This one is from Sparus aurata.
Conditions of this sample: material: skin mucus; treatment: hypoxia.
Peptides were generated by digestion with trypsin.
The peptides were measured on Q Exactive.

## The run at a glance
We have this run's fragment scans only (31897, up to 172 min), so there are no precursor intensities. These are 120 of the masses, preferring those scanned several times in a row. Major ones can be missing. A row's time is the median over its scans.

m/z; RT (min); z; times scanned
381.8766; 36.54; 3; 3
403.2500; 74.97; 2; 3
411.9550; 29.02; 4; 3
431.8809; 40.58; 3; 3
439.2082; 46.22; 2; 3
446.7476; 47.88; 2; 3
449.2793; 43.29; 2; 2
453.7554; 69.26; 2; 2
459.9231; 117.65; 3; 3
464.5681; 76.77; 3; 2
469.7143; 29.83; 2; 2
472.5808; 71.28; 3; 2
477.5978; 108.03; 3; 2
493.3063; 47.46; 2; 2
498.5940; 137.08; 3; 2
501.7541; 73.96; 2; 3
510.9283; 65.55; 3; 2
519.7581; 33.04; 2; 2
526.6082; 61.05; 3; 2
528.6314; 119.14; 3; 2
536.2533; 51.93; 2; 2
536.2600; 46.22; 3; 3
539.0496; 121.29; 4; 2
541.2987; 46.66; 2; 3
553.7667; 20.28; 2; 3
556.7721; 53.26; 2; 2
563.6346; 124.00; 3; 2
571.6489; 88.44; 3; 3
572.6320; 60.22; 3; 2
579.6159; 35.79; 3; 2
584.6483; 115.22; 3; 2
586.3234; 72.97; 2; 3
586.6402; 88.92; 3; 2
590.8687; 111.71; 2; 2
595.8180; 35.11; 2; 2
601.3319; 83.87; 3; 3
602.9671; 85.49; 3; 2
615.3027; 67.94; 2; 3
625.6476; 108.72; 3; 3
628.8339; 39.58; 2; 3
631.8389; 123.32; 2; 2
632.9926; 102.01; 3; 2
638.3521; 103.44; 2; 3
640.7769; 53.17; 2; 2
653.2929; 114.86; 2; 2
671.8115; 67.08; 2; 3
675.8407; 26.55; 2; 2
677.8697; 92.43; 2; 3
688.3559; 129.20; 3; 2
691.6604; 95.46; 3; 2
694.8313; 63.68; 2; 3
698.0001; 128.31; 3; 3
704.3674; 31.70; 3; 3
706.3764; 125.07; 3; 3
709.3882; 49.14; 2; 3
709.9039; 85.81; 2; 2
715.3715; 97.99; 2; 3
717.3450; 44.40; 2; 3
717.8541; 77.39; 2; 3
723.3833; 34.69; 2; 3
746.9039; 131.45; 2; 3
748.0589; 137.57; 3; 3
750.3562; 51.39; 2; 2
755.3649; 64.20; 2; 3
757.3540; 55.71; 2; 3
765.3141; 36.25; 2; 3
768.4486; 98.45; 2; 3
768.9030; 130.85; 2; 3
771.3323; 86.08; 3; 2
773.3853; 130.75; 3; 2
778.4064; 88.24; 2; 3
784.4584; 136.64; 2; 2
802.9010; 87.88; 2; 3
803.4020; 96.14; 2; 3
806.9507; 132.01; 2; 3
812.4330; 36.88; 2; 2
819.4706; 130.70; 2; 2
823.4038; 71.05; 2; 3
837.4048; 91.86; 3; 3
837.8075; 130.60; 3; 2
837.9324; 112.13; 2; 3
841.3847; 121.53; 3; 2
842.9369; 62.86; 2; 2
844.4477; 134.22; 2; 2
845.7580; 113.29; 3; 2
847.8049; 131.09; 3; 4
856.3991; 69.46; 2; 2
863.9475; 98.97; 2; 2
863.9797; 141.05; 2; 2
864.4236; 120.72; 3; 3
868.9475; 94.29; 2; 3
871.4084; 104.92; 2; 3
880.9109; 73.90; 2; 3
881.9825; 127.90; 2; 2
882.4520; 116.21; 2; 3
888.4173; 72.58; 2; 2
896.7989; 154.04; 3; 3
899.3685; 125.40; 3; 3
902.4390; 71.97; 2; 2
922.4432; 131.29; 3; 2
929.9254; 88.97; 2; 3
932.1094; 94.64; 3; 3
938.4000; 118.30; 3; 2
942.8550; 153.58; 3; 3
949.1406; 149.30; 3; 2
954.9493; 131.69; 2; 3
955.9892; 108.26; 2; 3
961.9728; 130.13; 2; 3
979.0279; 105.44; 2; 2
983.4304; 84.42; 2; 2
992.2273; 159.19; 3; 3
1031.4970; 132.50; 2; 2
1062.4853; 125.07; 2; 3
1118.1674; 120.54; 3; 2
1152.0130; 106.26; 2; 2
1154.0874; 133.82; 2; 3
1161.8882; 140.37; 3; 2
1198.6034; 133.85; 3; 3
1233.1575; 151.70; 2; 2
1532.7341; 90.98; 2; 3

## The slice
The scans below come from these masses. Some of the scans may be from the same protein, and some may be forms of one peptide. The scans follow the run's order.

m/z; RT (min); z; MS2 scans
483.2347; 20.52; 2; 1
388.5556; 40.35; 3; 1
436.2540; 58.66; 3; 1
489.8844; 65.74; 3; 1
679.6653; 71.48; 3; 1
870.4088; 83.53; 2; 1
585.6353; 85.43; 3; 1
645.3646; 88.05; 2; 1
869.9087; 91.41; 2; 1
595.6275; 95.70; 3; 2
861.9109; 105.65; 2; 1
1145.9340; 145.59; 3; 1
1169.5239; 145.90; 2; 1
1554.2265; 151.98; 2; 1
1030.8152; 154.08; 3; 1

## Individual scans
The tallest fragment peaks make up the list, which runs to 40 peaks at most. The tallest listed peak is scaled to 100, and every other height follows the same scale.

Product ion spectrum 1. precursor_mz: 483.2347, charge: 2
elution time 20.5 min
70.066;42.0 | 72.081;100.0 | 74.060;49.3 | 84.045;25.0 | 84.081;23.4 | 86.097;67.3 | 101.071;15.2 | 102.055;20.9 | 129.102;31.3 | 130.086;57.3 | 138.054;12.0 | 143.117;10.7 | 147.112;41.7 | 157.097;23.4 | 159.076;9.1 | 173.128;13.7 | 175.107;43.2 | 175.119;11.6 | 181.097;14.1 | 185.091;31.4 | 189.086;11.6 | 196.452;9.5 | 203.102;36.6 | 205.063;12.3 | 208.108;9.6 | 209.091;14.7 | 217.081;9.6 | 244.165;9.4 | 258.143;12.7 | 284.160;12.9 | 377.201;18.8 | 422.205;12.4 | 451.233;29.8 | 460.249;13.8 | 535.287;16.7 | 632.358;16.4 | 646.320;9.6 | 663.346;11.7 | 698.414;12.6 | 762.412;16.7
Likeliest peptide: M(+15.99)GEAAITEK
Probability correct: 99%
From: Nuclear migration protein nudC (NUDC, A0A671UTP3)
Fragment annotation:
* 147.112 = y1
* 377.201 = y3
* 632.358 = y6
* 205.063 = b2
* 129.102 = y1-H2O
* 130.086 = y1-NH3
* 258.143 = y2-H2O
* 451.233 = p-CH4SO++
* 74.060 = imm(T)
* 84.045 = imm(E-H2O)
* 84.081 = imm(K-NH3)
* 86.097 = imm(L/I)
* 102.055 = imm(E)

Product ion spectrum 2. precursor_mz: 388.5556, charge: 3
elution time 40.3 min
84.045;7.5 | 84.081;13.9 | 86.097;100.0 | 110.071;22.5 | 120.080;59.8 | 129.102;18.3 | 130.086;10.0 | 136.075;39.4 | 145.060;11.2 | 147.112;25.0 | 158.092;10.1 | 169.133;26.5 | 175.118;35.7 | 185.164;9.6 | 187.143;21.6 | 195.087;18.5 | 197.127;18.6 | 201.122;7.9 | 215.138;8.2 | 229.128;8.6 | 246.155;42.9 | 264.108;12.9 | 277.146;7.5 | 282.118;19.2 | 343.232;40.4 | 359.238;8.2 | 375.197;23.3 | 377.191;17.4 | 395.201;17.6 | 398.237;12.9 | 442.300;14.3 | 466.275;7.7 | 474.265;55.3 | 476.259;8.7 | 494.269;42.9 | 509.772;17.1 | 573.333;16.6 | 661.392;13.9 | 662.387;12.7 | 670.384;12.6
Likeliest peptide: GHSIVPVVEAR
Probability correct: 99%
From: Tripartite motif containing 16 (trim16, A0A671XPR1)
Fragment annotation:
* 175.118 = y1
* 246.155 = y2
* 375.197 = y3
* 474.265 = y4
* 573.333 = y5
* 670.384 = y6
* 195.087 = b2
* 282.118 = b3
* 395.201 = b4
* 494.269 = b5
* 158.092 = y1-NH3
* 229.128 = y2-NH3
* 264.108 = b3-H2O
* 377.191 = b4-H2O
* 476.259 = b5-H2O
* 466.275 = a5
* 169.133 = int VP-CO
* 197.127 = int VP
* 201.122 = int SI
* 84.045 = imm(E-H2O)
* 86.097 = imm(L/I)
* 110.071 = imm(H)

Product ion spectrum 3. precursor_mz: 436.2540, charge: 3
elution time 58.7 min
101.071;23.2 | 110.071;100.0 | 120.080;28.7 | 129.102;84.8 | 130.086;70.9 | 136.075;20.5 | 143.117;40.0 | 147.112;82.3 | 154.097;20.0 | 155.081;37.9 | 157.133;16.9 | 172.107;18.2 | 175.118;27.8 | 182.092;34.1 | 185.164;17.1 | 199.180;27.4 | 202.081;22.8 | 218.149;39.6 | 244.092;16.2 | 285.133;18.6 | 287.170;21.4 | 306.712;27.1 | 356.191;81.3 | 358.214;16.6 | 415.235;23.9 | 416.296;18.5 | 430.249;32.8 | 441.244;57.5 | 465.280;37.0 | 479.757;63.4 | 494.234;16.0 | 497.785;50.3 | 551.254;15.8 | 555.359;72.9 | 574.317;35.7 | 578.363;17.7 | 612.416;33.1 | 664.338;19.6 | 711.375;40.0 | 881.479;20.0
Likeliest peptide: QAILGIHNEIAK
Probability correct: 99%
From: Actinin, alpha 1 (ACTN1, A0A671YEA6)
Fragment annotation:
* 147.112 = y1
* 218.149 = y2
* 574.317 = y5
* 711.375 = y6
* 356.191 = y6++
* 881.479 = y8
* 441.244 = y8++
* 497.785 = y9++
* 129.102 = y1-H2O
* 130.086 = y1-NH3
* 182.092 = b2-H2O
* 465.280 = b5-H2O
* 578.363 = b6-H2O
* 358.214 = b7-H2O++
* 415.235 = b8-H2O++
* 479.757 = b9-H2O++
* 101.071 = a1
* 172.107 = a2
* 430.249 = p-H2O+++
* 244.092 = int NE
* 494.234 = int IHNE
* 110.071 = imm(H)

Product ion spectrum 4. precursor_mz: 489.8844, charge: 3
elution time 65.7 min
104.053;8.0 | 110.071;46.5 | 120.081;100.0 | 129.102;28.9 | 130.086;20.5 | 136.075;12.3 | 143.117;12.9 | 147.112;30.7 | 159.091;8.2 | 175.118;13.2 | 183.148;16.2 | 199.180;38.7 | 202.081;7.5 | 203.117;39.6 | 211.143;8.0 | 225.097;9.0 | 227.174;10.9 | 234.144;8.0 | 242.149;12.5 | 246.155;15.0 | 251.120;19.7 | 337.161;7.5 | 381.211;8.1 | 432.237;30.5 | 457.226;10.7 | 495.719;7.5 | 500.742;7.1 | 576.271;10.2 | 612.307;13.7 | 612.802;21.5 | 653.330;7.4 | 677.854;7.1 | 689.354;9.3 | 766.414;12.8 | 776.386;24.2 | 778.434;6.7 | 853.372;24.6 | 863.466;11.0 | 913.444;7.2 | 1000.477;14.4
Likeliest peptide: FMAQHPEMDFSK
Probability correct: 90%
From: Nuclear migration protein nudC (NUDC, A0A671UTP3)
Fragment annotation:
* 147.112 = y1
* 234.144 = y2
* 381.211 = y3
* 853.372 = y7
* 495.719 = y8++
* 129.102 = y1-H2O
* 130.086 = y1-NH3
* 251.120 = a2
* 337.161 = int AQH
* 104.053 = imm(M)
* 110.071 = imm(H)
* 120.081 = imm(F)
Looks chimeric with: ILQLSHSLNSEAR/3 at m/z 489.94, with y1 175.118, b2 227.174, y2 246.155, y5 576.271, y6 689.354, y7 776.386, y8 913.444, y9 1000.477

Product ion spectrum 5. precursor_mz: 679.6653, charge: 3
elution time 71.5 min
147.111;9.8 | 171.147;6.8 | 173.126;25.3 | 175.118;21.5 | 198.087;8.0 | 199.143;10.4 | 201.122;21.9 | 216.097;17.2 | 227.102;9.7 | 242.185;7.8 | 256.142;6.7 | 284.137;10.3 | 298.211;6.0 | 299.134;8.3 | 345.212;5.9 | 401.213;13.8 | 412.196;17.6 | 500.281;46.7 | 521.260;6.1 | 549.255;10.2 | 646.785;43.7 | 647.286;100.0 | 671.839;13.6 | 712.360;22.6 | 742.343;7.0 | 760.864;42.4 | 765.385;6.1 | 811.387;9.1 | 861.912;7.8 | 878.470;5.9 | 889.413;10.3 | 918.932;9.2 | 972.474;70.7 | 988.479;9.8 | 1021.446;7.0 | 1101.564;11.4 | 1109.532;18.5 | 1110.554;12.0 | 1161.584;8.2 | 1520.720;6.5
Likeliest peptide: VTNTTPWQHPYPDVPER
Probability correct: 99%
From: Tripartite motif containing 16 (trim16, A0A671XPR1)
Fragment annotation:
* 175.118 = y1
* 401.213 = y3
* 500.281 = y4
* 712.360 = y6
* 972.474 = y8
* 1109.532 = y9
* 1520.720 = y12
* 760.864 = y12++
* 811.387 = y13++
* 861.912 = y14++
* 918.932 = y15++
* 201.122 = b2
* 173.126 = a2
* 198.087 = int TN-H2O
* 216.097 = int TN
* 227.102 = int PE
* 256.142 = int PW-CO
* 284.137 = int PW
* 412.196 = int PWQ
* 549.255 = int PWQH

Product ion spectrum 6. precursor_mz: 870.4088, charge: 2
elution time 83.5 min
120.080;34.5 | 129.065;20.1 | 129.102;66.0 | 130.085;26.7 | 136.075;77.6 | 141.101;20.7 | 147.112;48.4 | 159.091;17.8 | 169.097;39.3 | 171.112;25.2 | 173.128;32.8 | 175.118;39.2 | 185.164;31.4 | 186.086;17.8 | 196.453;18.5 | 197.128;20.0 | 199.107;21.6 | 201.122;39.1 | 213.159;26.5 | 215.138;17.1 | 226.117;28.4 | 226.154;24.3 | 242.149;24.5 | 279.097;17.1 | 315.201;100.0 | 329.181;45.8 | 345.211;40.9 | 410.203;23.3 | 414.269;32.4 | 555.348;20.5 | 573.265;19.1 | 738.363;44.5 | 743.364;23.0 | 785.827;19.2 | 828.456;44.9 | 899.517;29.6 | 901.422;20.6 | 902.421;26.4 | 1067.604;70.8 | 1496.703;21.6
Likeliest peptide: YDNSGM(+15.99)QVWVEVPAK at M+1
Probability correct: 80%
From: START domain-containing protein 10 (stard14, A0A671UNT3), if the peptide is right
Fragment annotation:
* 147.112 = y1
* 315.201 = y3
* 414.269 = y4
* 828.456 = y7
* 279.097 = b2
* 129.102 = y1-H2O
* 130.085 = y1-NH3
* 201.122 = y2-NH3
* 136.075 = imm(Y)
* 159.091 = imm(W)

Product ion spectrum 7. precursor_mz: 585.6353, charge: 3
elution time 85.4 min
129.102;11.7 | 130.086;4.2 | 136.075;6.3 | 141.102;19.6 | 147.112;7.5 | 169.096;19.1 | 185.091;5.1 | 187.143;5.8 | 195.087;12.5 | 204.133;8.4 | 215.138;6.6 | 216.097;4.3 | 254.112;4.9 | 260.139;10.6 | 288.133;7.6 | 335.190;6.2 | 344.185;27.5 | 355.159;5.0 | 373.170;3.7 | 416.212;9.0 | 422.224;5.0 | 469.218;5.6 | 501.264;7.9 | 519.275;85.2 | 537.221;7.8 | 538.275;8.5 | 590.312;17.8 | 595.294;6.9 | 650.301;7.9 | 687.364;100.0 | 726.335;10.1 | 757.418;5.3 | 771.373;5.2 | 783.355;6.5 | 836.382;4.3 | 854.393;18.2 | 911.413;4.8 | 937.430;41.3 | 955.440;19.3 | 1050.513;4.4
Likeliest peptide: TWLHGMGATIPAPSSTK
Probability correct: 99%
From: ST13 Hsp70 interacting protein (st13, A0A671VZB6)
Fragment annotation:
* 147.112 = y1
* 335.190 = y3
* 422.224 = y4
* 519.275 = y5
* 260.139 = y5++
* 590.312 = y6
* 687.364 = y7
* 344.185 = y7++
* 288.133 = b2
* 538.275 = b4
* 595.294 = b5
* 726.335 = b6
* 783.355 = b7
* 854.393 = b8
* 955.440 = b9
* 129.102 = y1-H2O
* 130.086 = y1-NH3
* 501.264 = y5-H2O
* 836.382 = b8-H2O
* 937.430 = b9-H2O
* 469.218 = b9-H2O++
* 1050.513 = b10-H2O
* 141.102 = int PA-CO
* 169.096 = int PA
* 185.091 = int PS
* 187.143 = int TI-CO
* 195.087 = int HG
* 215.138 = int TI
* 373.170 = int PSST

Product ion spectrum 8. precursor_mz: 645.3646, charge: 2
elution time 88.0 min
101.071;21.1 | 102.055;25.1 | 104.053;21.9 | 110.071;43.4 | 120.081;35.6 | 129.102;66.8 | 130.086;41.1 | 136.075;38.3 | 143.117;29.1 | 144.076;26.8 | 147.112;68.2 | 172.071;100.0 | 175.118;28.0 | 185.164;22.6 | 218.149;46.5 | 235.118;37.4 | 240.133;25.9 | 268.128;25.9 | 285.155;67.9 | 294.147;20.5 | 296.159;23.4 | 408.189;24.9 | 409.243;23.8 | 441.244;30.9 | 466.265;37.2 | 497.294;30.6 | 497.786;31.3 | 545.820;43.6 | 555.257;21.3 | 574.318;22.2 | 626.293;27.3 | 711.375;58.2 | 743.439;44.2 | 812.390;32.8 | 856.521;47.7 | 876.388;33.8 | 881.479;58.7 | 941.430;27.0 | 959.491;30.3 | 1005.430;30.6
Compared with scan 3, this peptide measures about 17.03 Da lighter. Recurring here: scan 3's y1, y2, y5, y6, y8, y8++ and y9++.
Likeliest peptide: (-17.03)-QAILGIHNEIAK
Probability correct: 99%
From: Actinin, alpha 1 (ACTN1, A0A671YEA6)
Fragment annotation:
* 147.112 = y1
* 218.149 = y2
* 574.318 = y5
* 711.375 = y6
* 881.479 = y8
* 441.244 = y8++
* 497.786 = y9++
* 296.159 = b3
* 409.243 = b4
* 466.265 = b5
* 959.491 = b9
* 129.102 = y1-H2O
* 130.086 = y1-NH3
* 545.820 = y10-NH3++
* 101.071 = imm(Q)
* 102.055 = imm(E)
* 110.071 = imm(H)

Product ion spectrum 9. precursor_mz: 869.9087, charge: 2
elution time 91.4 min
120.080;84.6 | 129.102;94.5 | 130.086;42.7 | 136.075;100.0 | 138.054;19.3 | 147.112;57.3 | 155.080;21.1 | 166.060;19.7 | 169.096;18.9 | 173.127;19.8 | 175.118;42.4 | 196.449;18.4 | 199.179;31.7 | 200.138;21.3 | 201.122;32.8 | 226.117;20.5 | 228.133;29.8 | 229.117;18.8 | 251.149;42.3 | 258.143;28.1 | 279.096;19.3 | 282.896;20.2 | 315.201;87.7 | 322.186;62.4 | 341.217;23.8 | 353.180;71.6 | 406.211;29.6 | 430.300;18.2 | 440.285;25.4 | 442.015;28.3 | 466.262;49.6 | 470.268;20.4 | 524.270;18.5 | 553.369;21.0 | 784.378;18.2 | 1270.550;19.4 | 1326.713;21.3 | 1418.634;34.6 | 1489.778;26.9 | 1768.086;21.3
Likeliest peptide: YDNSGM(+15.99)QVWVEVPAK
Probability correct: 60%
From: START domain-containing protein 10 (stard14, A0A671UNT3), if the peptide is right
Fragment annotation:
* 147.112 = y1
* 315.201 = y3
* 279.096 = b2
* 129.102 = y1-H2O
* 130.086 = y1-NH3
* 200.138 = y2-H2O
* 201.122 = y2-NH3
* 136.075 = imm(Y)

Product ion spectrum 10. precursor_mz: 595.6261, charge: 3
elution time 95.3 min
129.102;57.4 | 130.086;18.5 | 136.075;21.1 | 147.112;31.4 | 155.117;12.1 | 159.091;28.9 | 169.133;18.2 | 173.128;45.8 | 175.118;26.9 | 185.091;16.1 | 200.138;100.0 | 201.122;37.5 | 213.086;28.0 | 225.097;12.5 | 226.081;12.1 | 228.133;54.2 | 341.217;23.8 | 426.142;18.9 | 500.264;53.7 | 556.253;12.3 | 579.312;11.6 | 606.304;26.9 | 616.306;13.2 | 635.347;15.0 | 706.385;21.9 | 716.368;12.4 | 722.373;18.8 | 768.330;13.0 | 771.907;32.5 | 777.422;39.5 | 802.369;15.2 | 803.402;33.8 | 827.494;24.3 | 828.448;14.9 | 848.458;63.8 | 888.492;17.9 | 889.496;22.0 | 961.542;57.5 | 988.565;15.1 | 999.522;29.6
Likeliest peptide: QNMSIPDPVSHGDFLK
Probability correct: 90%
From: Tripartite motif containing 16 (trim16, A0A671XPR1)
Fragment annotation:
* 147.112 = y1
* 579.312 = y5
* 716.368 = y6
* 803.402 = y7
* 999.522 = y9
* 500.264 = y9++
* 606.304 = y11++
* 129.102 = y1-H2O
* 130.086 = y1-NH3
* 225.097 = b2-H2O
* 226.081 = b2-NH3
* 556.253 = b5-H2O
* 768.330 = b7-H2O
Looks chimeric with: NILAAASPYIR/2 at m/z 594.84, with y1 175.118, b2 228.133, b3 341.217, y5 635.347, y6 706.385, y7 777.422, y8 848.458, y9 961.542

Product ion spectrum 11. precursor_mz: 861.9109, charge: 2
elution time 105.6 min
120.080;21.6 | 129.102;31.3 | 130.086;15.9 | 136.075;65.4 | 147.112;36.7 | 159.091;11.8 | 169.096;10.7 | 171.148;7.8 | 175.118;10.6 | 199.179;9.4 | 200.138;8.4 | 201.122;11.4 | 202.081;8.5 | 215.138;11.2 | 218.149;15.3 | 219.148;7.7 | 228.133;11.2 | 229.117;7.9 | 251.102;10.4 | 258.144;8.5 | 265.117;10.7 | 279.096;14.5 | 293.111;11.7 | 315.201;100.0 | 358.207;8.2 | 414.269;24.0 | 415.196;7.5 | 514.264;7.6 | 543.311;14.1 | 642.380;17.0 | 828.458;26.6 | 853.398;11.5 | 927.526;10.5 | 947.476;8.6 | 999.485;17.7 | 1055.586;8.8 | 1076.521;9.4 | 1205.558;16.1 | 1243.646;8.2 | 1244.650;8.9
Likeliest peptide: YDNSGMQVWVEVPAK
Probability correct: 99%
From: START domain-containing protein 10 (stard14, A0A671UNT3)
Fragment annotation:
* 147.112 = y1
* 218.149 = y2
* 315.201 = y3
* 414.269 = y4
* 543.311 = y5
* 642.380 = y6
* 828.458 = y7
* 927.526 = y8
* 1055.586 = y9
* 1243.646 = y11
* 279.096 = b2
* 129.102 = y1-H2O
* 130.086 = y1-NH3
* 200.138 = y2-H2O
* 201.122 = y2-NH3
* 251.102 = a2
* 853.398 = p-NH3++
* 169.096 = int PA
* 202.081 = int NS
* 228.133 = int QV
* 229.117 = int VE
* 415.196 = int WVE
* 514.264 = int VWVE
* 136.075 = imm(Y)
* 159.091 = imm(W)
* 1244.650 = y11 M+1

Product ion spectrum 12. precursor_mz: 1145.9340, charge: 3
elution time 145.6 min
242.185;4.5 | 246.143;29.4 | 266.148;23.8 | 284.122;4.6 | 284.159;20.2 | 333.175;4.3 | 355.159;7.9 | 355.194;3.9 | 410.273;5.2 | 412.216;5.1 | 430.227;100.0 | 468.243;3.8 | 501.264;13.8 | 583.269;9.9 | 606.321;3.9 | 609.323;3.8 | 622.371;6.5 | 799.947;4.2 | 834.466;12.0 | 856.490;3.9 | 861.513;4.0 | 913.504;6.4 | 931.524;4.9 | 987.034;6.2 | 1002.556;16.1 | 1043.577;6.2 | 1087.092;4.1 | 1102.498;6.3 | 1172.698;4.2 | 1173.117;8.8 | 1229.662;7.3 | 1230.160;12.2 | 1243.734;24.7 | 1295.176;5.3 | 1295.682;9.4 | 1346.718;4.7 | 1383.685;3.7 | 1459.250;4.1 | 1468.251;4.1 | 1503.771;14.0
Likeliest peptide: no reliable match

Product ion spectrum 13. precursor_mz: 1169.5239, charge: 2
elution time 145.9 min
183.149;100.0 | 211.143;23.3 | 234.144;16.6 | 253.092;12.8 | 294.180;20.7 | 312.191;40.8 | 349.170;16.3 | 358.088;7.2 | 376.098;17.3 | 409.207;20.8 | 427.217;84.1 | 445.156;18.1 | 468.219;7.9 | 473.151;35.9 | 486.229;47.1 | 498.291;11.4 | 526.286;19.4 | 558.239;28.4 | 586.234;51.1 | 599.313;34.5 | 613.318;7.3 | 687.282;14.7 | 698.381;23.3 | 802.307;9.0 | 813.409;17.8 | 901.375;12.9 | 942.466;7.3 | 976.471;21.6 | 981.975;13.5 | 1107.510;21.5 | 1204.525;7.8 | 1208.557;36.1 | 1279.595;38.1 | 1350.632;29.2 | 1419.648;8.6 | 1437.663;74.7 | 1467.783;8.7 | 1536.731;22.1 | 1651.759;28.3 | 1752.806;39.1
Likeliest peptide: C(+39.99)TMPITDVSAATMYDVLHDSK
Probability correct: 70%
From: START domain-containing protein 10 (stard14, A0A671UNT3), if the peptide is right
Fragment annotation:
* 234.144 = y2
* 349.170 = y3
* 486.229 = y4
* 599.313 = y5
* 698.381 = y6
* 813.409 = y7
* 976.471 = y8
* 1107.510 = y9
* 1208.557 = y10
* 1279.595 = y11
* 1350.632 = y12
* 1437.663 = y13
* 1536.731 = y14
* 1651.759 = y15
* 1752.806 = y16
* 981.975 = y18++
* 376.098 = b3
* 473.151 = b4
* 586.234 = b5
* 687.282 = b6
* 802.307 = b7
* 901.375 = b8
* 468.219 = y4-H2O
* 1419.648 = y13-H2O
* 358.088 = b3-H2O
* 445.156 = a4
* 558.239 = a5
* 183.149 = int PI-CO
* 211.143 = int PI
* 253.092 = int HD
* 294.180 = int PIT-H2O
* 312.191 = int PIT
* 427.217 = int PITD
* 526.286 = int PITDV
* 613.318 = int PITDVS

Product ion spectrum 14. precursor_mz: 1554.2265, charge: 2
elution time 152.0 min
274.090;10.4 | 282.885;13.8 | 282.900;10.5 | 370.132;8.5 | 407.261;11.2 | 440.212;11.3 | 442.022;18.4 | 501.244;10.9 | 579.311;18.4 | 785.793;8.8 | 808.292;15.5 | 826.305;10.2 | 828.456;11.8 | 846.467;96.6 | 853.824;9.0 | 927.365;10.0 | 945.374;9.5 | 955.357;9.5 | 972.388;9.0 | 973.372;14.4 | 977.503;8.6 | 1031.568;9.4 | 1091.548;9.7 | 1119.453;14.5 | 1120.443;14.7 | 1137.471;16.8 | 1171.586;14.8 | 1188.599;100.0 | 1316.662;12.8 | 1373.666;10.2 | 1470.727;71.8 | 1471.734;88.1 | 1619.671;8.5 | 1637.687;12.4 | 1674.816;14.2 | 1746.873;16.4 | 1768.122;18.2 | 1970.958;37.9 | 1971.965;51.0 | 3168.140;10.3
Likeliest peptide: QSGGGGGGGGGGGFFPGAAGFPGGAPGGMPGLGDFLK
Probability correct: 90%
From: ST13 Hsp70 interacting protein (st13, A0A671VZB6)
Fragment annotation:
* 407.261 = y3
* 579.311 = y5
* 846.467 = y8
* 977.503 = y9
* 1091.548 = y11
* 1188.599 = y12
* 1316.662 = y14
* 1373.666 = y15
* 1470.727 = y16
* 1674.816 = y18
* 1970.958 = y22
* 1137.471 = b15
* 1637.687 = b21
* 828.456 = y8-H2O
* 1171.586 = y12-NH3
* 370.132 = b5-NH3
* 826.305 = b13-NH3
* 972.388 = b14-H2O
* 973.372 = b14-NH3
* 1119.453 = b15-H2O
* 1120.443 = b15-NH3
* 1619.671 = b21-H2O
* 440.212 = int PGLGD
* 501.244 = int PGAAGF
* 1471.734 = y16 M+1
* 1971.965 = y22 M+1

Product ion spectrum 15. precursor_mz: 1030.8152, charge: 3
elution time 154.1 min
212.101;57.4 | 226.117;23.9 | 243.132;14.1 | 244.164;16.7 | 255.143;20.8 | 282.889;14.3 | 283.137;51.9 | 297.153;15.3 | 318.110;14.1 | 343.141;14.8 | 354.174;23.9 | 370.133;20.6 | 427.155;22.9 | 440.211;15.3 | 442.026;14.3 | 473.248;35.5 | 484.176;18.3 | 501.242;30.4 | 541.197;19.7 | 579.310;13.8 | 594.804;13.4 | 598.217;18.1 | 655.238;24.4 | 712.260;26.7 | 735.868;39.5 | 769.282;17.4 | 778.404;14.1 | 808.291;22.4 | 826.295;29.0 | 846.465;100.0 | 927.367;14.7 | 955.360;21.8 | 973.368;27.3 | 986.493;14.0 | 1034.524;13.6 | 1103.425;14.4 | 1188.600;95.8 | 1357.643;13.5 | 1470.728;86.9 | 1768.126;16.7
Relative to scan 14, the neutral mass is about 17.01 Da lighter. Recurring here: scan 14's y5, y8, y12 and y16.
Likeliest peptide: (-17.03)-QSGGGGGGGGGGGFFPGAAGFPGGAPGGMPGLGDFLK
Probability correct: 90%
From: ST13 Hsp70 interacting protein (st13, A0A671VZB6)
Fragment annotation:
* 579.310 = y5
* 846.465 = y8
* 1034.524 = y10
* 1188.600 = y12
* 594.804 = y12++
* 1470.728 = y16
* 735.868 = y16++
* 370.133 = b5
* 427.155 = b6
* 484.176 = b7
* 541.197 = b8
* 598.217 = b9
* 655.238 = b10
* 712.260 = b11
* 769.282 = b12
* 826.295 = b13
* 973.368 = b14
* 808.291 = b13-H2O
* 955.360 = b14-H2O
* 212.101 = int PGG
* 226.117 = int PGA
* 283.137 = int PGGA
* 297.153 = int PGAA
* 343.141 = int PGGM
* 354.174 = int PGAAG
* 440.211 = int PGLGD
* 501.242 = int PGAAGF

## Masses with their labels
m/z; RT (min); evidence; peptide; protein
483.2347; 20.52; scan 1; M(+15.99)GEAAITEK; NUDC
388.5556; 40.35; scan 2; GHSIVPVVEAR; trim16
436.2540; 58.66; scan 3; QAILGIHNEIAK; ACTN1
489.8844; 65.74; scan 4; FMAQHPEMDFSK; NUDC
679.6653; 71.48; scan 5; VTNTTPWQHPYPDVPER; trim16
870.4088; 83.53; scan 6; YDNSGM(+15.99)QVWVEVPAK at M+1 (uncertain); stard14, if the peptide is right
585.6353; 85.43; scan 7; TWLHGMGATIPAPSSTK; st13
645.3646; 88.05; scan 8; (-17.03)-QAILGIHNEIAK; ACTN1
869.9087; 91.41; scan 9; YDNSGM(+15.99)QVWVEVPAK (uncertain); stard14, if the peptide is right
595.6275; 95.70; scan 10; QNMSIPDPVSHGDFLK; trim16
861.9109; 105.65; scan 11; YDNSGMQVWVEVPAK; stard14
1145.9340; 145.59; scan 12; not assigned; -
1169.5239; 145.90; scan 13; C(+39.99)TMPITDVSAATMYDVLHDSK (uncertain); stard14, if the peptide is right
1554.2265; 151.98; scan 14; QSGGGGGGGGGGGFFPGAAGFPGGAPGGMPGLGDFLK; st13
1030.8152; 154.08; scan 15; (-17.03)-QSGGGGGGGGGGGFFPGAAGFPGGAPGGMPGLGDFLK; st13

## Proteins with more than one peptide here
- Scans 1 and 4: 2 peptides of Nuclear migration protein nudC (NUDC, A0A671UTP3). These scans cover residues 129-137 and 319-330 of its 334 residues.
- Scans 2, 5 and 10: 3 peptides of Tripartite motif containing 16 (trim16, A0A671XPR1). These scans cover residues 220-230, 418-433 and 458-474 of its 636 residues.
- Scans 7, 14 and 15: 2 peptides of ST13 Hsp70 interacting protein (st13, A0A671VZB6). These scans cover residues 33-49 and 277-313 of its 366 residues.